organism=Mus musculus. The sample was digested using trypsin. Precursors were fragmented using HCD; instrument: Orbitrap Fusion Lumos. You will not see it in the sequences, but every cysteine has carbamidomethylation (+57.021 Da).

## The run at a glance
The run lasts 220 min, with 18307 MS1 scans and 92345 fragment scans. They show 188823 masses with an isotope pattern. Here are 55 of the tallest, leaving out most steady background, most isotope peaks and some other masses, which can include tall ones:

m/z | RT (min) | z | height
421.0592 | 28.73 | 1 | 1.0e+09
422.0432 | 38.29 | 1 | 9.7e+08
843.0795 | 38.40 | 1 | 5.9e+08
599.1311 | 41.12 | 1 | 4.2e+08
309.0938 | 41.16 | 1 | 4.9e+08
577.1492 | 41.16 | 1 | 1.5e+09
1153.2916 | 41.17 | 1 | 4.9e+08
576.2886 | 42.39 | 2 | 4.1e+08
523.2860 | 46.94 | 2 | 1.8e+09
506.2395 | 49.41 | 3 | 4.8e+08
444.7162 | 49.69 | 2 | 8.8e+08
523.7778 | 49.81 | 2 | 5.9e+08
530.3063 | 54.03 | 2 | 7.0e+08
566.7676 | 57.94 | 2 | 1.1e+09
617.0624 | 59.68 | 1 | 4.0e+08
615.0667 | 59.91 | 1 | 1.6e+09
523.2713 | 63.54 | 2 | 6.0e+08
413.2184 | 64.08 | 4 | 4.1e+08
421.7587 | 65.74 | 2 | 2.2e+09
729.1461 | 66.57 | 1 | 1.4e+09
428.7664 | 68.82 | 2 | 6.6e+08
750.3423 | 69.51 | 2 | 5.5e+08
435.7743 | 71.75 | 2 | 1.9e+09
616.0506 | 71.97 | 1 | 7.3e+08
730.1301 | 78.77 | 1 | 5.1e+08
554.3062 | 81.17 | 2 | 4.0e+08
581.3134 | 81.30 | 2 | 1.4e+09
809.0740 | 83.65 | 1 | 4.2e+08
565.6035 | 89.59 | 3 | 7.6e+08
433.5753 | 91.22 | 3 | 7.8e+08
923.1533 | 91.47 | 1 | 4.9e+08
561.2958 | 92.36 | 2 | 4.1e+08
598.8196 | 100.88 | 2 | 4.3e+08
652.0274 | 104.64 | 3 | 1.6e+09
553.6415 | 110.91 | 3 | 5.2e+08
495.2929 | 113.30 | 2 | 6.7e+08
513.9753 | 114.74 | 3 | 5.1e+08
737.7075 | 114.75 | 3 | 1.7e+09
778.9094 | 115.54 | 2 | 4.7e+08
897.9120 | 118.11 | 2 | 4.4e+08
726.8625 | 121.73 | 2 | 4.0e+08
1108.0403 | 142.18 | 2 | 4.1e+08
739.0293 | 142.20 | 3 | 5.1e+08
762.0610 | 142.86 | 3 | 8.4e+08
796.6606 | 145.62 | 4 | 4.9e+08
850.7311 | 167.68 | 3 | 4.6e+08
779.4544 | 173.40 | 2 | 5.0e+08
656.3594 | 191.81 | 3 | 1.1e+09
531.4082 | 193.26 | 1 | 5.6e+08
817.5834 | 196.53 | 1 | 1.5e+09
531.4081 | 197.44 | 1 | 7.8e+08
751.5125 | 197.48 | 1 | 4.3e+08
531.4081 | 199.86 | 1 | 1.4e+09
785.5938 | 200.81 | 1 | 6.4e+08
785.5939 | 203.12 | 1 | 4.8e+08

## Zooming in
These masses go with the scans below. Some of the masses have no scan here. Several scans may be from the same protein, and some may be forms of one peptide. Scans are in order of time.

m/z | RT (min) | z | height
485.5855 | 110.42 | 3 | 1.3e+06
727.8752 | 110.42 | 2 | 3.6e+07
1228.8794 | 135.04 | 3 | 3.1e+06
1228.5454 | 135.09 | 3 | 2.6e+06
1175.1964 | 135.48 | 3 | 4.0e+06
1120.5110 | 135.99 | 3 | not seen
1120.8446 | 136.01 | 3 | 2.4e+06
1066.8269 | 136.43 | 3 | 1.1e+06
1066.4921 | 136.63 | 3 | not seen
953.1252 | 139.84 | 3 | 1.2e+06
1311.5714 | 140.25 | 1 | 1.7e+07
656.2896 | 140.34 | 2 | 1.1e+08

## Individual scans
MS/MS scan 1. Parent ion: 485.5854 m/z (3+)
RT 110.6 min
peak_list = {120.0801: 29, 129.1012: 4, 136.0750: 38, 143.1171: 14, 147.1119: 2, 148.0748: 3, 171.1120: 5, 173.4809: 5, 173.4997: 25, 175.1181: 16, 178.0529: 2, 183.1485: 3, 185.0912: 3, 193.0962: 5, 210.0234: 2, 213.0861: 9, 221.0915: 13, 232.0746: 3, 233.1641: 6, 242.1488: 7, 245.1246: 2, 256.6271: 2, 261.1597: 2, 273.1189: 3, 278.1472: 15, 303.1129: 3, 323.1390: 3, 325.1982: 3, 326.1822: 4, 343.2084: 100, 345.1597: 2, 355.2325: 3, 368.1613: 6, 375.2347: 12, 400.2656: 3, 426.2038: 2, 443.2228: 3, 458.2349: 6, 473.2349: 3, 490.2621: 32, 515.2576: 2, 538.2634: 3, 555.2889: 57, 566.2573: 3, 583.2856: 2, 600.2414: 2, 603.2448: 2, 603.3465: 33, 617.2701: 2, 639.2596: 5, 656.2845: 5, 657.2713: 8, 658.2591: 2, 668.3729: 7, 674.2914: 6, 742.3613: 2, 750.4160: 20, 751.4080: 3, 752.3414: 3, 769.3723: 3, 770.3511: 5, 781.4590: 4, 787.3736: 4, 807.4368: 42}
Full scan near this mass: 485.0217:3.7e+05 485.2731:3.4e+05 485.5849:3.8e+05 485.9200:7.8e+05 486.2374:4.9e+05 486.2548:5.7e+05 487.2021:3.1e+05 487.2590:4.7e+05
Matches:
* GLSNACALLPDPAR, 99%
Fragment assignments: 143.1171 a2 | 171.1120 b2 | 175.1181 y1 | 185.0912 int. PD-28 | 213.0861 int. PD | 232.0746 int. AC | 273.1189 int. SNA | 278.1472 y5^2 | 303.1129 int. ACA | 325.1982 y3-18 | 326.1822 y3-17 | 343.2084 y3 | 345.1597 int. CAL | 426.2038 b5-17 | 443.2228 b5 | 458.2349 y4 | 538.2634 y5-17 | 555.2889 y5 | 603.2448 b6 | 656.2845 b7-18 | 657.2713 b7-17 | 668.3729 y6 | 674.2914 b7 | 769.3723 b8-18 | 770.3511 b8-17 | 781.4590 y7 | 787.3736 b8

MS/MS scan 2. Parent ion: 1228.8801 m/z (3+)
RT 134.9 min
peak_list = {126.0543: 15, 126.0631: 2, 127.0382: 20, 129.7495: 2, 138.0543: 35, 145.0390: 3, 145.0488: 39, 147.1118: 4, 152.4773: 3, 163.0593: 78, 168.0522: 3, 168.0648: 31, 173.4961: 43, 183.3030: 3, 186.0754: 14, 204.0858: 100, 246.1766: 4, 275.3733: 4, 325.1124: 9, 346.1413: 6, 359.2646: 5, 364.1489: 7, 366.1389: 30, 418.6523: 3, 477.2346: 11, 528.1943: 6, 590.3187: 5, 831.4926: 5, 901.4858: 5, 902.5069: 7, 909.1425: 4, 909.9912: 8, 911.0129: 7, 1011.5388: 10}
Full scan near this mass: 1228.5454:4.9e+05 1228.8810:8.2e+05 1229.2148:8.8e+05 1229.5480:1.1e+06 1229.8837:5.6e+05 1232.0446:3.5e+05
Matches:
* FSELIVNN(+1864.63)ATEELLVK isolated at M+1, 90%
Fragment assignments: 138.0543 HexNAc fragment oxonium | 147.1118 y1 | 168.0648 HexNAc-2H2O oxonium | 186.0754 HexNAc-H2O oxonium | 204.0858 HexNAc oxonium | 246.1766 y2 | 346.1413 b3-18 | 359.2646 y3 | 364.1489 b3 | 366.1389 HexHexNAc oxonium | 477.2346 b4 | 528.1943 Hex2HexNAc oxonium | 590.3187 b5 | 831.4926 y7 | 902.5069 y8 | 909.9912 Y0^2 | 1011.5388 Y1^2

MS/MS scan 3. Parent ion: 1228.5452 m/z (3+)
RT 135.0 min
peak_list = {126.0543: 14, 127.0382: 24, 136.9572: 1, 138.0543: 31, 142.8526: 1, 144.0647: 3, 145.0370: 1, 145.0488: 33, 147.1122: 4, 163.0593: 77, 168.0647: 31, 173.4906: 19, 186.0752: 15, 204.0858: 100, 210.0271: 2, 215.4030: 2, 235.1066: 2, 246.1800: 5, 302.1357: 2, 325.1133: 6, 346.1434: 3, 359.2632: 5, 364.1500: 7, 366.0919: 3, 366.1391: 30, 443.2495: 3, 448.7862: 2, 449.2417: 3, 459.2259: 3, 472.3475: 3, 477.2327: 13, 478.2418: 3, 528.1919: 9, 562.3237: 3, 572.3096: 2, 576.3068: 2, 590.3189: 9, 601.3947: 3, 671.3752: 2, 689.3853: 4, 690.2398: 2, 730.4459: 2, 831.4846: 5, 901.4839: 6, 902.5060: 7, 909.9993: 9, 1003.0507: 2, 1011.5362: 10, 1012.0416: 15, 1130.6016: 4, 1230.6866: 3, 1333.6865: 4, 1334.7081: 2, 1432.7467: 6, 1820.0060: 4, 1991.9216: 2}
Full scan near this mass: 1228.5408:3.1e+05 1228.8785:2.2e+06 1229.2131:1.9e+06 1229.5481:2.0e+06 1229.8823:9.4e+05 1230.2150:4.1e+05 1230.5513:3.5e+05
Matches:
* FSELIVNN(+1864.63)ATEELLVK, 90%
Fragment assignments: 138.0543 HexNAc fragment oxonium | 144.0647 HexNAc fragment oxonium | 147.1122 y1 | 168.0647 HexNAc-2H2O oxonium | 186.0752 HexNAc-H2O oxonium | 204.0858 HexNAc oxonium | 235.1066 b2 | 246.1800 y2 | 302.1357 int. ATE | 346.1434 b3-18 | 359.2632 y3 | 364.1500 b3 | 366.1391 HexHexNAc oxonium | 443.2495 y8-17^2 | 459.2259 b4-18 | 472.3475 y4 | 477.2327 b4 | 528.1919 Hex2HexNAc oxonium | 562.3237 a5 | 572.3096 b5-18 | 590.3189 b5 | 601.3947 y5 | 671.3752 b6-18 | 689.3853 b6 | 831.4846 y7 | 902.5060 y8 | 909.9993 Y0^2 | 1011.5362 Y1^2 | 1012.0416 Y1^2 13C | 1130.6016 y10

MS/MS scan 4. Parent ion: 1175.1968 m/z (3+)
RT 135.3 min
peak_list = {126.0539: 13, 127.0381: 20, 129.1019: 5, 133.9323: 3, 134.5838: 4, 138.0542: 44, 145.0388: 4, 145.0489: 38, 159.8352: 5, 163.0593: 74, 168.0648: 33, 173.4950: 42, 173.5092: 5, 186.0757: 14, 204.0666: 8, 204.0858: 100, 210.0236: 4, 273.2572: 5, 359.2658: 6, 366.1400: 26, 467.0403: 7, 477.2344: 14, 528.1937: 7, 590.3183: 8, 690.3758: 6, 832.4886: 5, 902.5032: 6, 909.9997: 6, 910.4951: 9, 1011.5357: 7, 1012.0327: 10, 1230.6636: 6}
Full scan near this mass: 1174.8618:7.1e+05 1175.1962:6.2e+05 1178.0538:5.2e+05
Matches:
* FSELIVNN(+1702.58)ATEELLVK isolated at M+2, 90%
Fragment assignments: 129.1019 y1-18 | 138.0542 HexNAc fragment oxonium | 168.0648 HexNAc-2H2O oxonium | 186.0757 HexNAc-H2O oxonium | 204.0858 HexNAc oxonium | 359.2658 y3 | 366.1400 HexHexNAc oxonium | 477.2344 b4 | 528.1937 Hex2HexNAc oxonium | 590.3183 b5 | 902.5032 y8 | 909.9997 Y0^2 | 910.4951 Y0^2 13C | 1011.5357 Y1^2 | 1012.0327 Y1^2 13C

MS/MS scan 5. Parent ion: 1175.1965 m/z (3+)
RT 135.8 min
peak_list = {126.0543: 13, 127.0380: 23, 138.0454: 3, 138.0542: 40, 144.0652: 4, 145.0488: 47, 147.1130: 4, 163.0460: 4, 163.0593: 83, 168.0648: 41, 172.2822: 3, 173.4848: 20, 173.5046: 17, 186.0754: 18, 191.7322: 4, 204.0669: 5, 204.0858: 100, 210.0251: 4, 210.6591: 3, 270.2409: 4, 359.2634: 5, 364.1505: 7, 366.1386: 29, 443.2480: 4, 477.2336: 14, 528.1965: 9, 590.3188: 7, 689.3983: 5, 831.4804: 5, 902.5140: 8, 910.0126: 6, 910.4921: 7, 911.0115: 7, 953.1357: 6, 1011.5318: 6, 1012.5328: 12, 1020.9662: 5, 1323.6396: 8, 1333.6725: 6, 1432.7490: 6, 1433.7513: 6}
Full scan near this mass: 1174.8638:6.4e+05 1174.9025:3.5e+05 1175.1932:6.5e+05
Matches: no reliable match

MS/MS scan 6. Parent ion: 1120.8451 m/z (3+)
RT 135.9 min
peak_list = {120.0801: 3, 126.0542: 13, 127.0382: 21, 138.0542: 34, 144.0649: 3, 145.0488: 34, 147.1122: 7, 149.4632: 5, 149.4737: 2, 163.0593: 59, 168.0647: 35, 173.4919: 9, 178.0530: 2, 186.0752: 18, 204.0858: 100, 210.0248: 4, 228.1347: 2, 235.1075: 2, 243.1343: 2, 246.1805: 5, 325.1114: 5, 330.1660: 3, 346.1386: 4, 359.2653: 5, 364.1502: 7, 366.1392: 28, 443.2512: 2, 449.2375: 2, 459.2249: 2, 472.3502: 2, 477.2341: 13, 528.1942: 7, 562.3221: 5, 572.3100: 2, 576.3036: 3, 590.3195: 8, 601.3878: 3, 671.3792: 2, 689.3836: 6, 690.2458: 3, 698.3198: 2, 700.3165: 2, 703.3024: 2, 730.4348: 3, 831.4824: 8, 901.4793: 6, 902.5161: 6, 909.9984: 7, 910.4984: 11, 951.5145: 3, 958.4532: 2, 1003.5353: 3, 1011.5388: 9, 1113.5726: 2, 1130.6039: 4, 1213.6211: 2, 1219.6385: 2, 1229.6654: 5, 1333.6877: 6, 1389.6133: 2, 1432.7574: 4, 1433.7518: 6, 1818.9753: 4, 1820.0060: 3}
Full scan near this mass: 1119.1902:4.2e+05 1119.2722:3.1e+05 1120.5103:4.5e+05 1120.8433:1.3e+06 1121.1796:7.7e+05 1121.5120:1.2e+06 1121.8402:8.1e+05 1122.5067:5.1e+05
Matches:
* FSELIVNN(+1540.53)ATEELLVK isolated at M+1, 90%
Fragment assignments: 120.0801 immonium F | 138.0542 HexNAc fragment oxonium | 144.0649 HexNAc fragment oxonium | 147.1122 y1 | 168.0647 HexNAc-2H2O oxonium | 186.0752 HexNAc-H2O oxonium | 204.0858 HexNAc oxonium | 235.1075 b2 | 243.1343 int. EL | 246.1805 y2 | 330.1660 int. SEL | 346.1386 b3-18 | 359.2653 y3 | 364.1502 b3 | 366.1392 HexHexNAc oxonium | 443.2512 y8-17^2 | 449.2375 a4 | 459.2249 b4-18 | 472.3502 y4 | 477.2341 b4 | 528.1942 Hex2HexNAc oxonium | 562.3221 a5 | 572.3100 b5-18 | 590.3195 b5 | 601.3878 y5 | 671.3792 b6-18 | 689.3836 b6 | 730.4348 y6 | 831.4824 y7 | 902.5161 y8 | 909.9984 Y0^2 | 910.4984 Y0^2 13C | 1011.5388 Y1^2 | 1113.5726 y10-17 | 1130.6039 y10 | 1229.6654 y11 | 1818.9753 Y0

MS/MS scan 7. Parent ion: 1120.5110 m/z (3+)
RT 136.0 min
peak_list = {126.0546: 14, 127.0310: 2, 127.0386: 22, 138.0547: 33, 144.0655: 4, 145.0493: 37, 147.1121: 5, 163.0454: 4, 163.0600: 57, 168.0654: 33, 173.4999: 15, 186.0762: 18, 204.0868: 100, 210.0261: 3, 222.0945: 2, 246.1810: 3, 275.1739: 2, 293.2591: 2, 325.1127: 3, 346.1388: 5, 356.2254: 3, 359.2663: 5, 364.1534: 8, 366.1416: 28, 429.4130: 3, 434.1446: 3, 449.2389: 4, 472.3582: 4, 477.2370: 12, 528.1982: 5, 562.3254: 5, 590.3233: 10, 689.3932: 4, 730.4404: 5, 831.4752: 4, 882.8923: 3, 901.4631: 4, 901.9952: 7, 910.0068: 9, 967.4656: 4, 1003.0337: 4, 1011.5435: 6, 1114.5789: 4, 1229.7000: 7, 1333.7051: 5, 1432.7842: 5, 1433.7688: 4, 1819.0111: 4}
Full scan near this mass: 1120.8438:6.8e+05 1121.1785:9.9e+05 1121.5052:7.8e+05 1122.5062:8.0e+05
Matches:
* FSELIVNN(+1540.53)ATEELLVK, 90%
Fragment assignments: 138.0547 HexNAc fragment oxonium | 144.0655 HexNAc fragment oxonium | 147.1121 y1 | 168.0654 HexNAc-2H2O oxonium | 186.0762 HexNAc-H2O oxonium | 204.0868 HexNAc oxonium | 246.1810 y2 | 346.1388 b3-18 | 359.2663 y3 | 364.1534 b3 | 366.1416 HexHexNAc oxonium | 449.2389 a4 | 472.3582 y4 | 477.2370 b4 | 528.1982 Hex2HexNAc oxonium | 562.3254 a5 | 590.3233 b5 | 689.3932 b6 | 730.4404 y6 | 831.4752 y7 | 910.0068 Y0^2 | 1011.5435 Y1^2 | 1819.0111 Y0

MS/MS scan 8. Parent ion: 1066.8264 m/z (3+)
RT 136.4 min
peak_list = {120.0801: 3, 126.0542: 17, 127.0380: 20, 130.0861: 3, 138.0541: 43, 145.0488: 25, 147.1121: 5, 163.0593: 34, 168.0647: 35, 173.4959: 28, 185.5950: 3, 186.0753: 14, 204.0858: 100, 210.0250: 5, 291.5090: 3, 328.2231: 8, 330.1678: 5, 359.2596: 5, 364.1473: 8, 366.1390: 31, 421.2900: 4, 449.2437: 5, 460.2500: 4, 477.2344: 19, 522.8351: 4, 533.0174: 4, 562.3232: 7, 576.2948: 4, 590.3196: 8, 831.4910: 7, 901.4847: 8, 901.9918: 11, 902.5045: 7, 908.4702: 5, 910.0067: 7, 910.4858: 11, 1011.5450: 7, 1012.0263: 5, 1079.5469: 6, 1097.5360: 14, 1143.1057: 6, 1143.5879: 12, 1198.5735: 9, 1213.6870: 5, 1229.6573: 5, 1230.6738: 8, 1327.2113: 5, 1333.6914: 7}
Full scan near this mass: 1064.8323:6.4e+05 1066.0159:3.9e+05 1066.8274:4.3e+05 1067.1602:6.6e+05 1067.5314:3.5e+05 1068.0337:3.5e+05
Matches:
* FSELIVNN(+1378.48)ATEELLVK isolated at M+1, 90%
Fragment assignments: 120.0801 immonium F | 130.0861 y1-17 | 138.0541 HexNAc fragment oxonium | 147.1121 y1 | 168.0647 HexNAc-2H2O oxonium | 186.0753 HexNAc-H2O oxonium | 204.0858 HexNAc oxonium | 359.2596 y3 | 364.1473 b3 | 366.1390 HexHexNAc oxonium | 477.2344 b4 | 562.3232 a5 | 590.3196 b5 | 831.4910 y7 | 902.5045 y8 | 910.0067 Y0^2 | 1011.5450 Y1^2 | 1229.6573 y11

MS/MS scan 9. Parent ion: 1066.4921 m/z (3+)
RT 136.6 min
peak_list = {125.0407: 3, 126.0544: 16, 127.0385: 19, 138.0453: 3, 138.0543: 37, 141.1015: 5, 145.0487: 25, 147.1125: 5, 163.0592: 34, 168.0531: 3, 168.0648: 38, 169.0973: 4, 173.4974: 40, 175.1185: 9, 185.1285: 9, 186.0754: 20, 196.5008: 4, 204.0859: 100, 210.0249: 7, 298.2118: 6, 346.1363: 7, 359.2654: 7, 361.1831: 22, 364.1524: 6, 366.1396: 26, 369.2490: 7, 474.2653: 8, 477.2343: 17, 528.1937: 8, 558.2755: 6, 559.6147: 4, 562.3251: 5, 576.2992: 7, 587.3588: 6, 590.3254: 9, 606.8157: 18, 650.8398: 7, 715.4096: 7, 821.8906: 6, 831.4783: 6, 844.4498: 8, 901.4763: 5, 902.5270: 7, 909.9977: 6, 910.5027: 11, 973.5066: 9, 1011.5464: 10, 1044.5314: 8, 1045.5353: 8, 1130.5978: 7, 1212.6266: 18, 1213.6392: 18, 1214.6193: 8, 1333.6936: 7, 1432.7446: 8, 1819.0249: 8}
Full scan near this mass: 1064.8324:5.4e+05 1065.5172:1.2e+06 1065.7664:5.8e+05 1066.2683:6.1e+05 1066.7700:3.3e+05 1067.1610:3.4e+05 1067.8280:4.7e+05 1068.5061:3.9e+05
Matches:
* FSELIVNN(+1378.48)ATEELLVK, 90%
Fragment assignments: 138.0543 HexNAc fragment oxonium | 147.1125 y1 | 168.0648 HexNAc-2H2O oxonium | 186.0754 HexNAc-H2O oxonium | 204.0859 HexNAc oxonium | 346.1363 b3-18 | 359.2654 y3 | 364.1524 b3 | 366.1396 HexHexNAc oxonium | 477.2343 b4 | 528.1937 Hex2HexNAc oxonium | 562.3251 a5 | 590.3254 b5 | 606.8157 y11-17^2 | 831.4783 y7 | 902.5270 y8 | 909.9977 Y0^2 | 910.5027 Y0^2 13C | 1011.5464 Y1^2 | 1130.5978 y10 | 1212.6266 y11-17 | 1213.6392 y11-17 13C

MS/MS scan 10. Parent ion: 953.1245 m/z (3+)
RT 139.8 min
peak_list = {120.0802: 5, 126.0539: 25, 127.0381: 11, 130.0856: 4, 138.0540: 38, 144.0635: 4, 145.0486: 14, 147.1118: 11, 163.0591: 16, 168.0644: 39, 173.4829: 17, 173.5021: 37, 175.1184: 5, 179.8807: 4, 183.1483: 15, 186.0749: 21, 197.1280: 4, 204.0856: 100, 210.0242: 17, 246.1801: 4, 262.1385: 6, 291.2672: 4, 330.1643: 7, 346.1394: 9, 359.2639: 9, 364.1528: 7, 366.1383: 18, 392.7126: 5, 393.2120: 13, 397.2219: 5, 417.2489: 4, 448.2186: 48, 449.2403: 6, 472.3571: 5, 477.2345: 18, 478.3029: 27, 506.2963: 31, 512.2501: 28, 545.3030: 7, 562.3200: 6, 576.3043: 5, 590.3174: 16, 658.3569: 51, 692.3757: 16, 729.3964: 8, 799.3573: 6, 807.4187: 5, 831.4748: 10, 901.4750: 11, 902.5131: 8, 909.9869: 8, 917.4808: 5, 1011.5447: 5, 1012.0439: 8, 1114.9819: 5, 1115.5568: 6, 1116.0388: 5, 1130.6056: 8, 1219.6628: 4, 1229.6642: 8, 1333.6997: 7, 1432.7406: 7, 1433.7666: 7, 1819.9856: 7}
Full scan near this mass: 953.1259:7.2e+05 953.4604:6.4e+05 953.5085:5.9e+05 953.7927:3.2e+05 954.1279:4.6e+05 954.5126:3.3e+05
Matches:
* FSELIVNNATEELLVK, glycosylated (about 1038 Da of glycan, composition uncertain), 90%
Fragment assignments: 120.0802 immonium F | 130.0856 y1-17 | 138.0540 HexNAc fragment oxonium | 144.0635 HexNAc fragment oxonium | 147.1118 y1 | 168.0644 HexNAc-2H2O oxonium | 186.0749 HexNAc-H2O oxonium | 204.0856 HexNAc oxonium | 246.1801 y2 | 330.1643 int. SEL | 346.1394 b3-18 | 359.2639 y3 | 364.1528 b3 | 366.1383 HexHexNAc oxonium | 449.2403 a4 | 472.3571 y4 | 477.2345 b4 | 562.3200 a5 | 590.3174 b5 | 831.4748 y7 | 902.5131 y8 | 909.9869 Y0^2 | 917.4808 b8 | 1011.5447 Y1^2 | 1012.0439 Y1^2 13C | 1130.6056 y10 | 1229.6642 y11

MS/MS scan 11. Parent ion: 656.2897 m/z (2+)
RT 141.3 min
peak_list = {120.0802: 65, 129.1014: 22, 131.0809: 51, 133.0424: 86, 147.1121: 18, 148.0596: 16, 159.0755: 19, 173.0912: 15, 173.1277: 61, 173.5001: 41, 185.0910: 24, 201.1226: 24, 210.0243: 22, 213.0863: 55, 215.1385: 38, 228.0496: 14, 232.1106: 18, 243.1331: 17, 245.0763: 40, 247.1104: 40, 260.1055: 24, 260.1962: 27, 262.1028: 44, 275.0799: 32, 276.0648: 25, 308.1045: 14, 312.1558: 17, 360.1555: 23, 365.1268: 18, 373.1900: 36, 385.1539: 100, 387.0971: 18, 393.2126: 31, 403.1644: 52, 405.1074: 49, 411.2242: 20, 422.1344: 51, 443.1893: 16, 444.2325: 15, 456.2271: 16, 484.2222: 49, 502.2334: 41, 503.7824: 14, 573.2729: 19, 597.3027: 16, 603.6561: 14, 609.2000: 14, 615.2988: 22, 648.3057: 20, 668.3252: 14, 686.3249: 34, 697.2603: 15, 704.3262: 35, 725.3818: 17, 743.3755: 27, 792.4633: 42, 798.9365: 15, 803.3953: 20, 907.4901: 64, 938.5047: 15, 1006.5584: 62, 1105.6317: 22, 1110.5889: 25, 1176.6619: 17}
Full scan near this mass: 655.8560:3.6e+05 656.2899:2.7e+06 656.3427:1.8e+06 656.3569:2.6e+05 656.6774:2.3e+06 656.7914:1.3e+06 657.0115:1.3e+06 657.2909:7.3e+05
Matches:
* EICVLAGFCNE, 99%
Fragment assignments: 120.0802 immonium F | 133.0424 immonium C(cam) | 148.0596 y1 | 215.1385 a2 | 243.1331 b2 | 245.0763 y2-17 | 262.1028 y2 | 365.1268 int. GFC | 373.1900 int. ICV | 385.1539 b3-18 | 403.1644 b3 | 405.1074 y3-17 | 422.1344 y3 | 484.2222 b4-18 | 502.2334 b4 | 597.3027 b5-18 | 609.2000 y5-17 | 697.2603 y6 | 743.3755 b7

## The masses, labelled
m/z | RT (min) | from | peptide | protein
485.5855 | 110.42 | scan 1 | GLSNACALLPDPAR | Psap
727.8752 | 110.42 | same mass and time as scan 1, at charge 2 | GLSNACALLPDPAR | Psap
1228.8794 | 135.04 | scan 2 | FSELIVNN(+1864.63)ATEELLVK isolated at M+1 | Psap
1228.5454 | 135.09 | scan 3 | FSELIVNN(+1864.63)ATEELLVK | Psap
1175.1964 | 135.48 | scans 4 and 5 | FSELIVNN(+1702.58)ATEELLVK isolated at M+2 | Psap
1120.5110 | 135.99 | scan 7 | FSELIVNN(+1540.53)ATEELLVK | Psap
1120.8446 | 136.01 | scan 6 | FSELIVNN(+1540.53)ATEELLVK isolated at M+1 | Psap
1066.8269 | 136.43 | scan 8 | FSELIVNN(+1378.48)ATEELLVK isolated at M+1 | Psap
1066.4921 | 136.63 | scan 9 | FSELIVNN(+1378.48)ATEELLVK | Psap
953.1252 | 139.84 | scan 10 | FSELIVNNATEELLVK carrying about 1038 Da of N-glycan of unsettled composition | Psap
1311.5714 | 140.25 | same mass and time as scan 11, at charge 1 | EICVLAGFCNE | Psap
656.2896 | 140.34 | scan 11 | EICVLAGFCNE | Psap

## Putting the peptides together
- Scans 1, 2, 3, 4, 6, 7, 8, 9, 10 and 11: 3 peptides of Prosaposin (Psap, Q61207). These scans cover residues 265-275 and 327-356 of its 557 residues.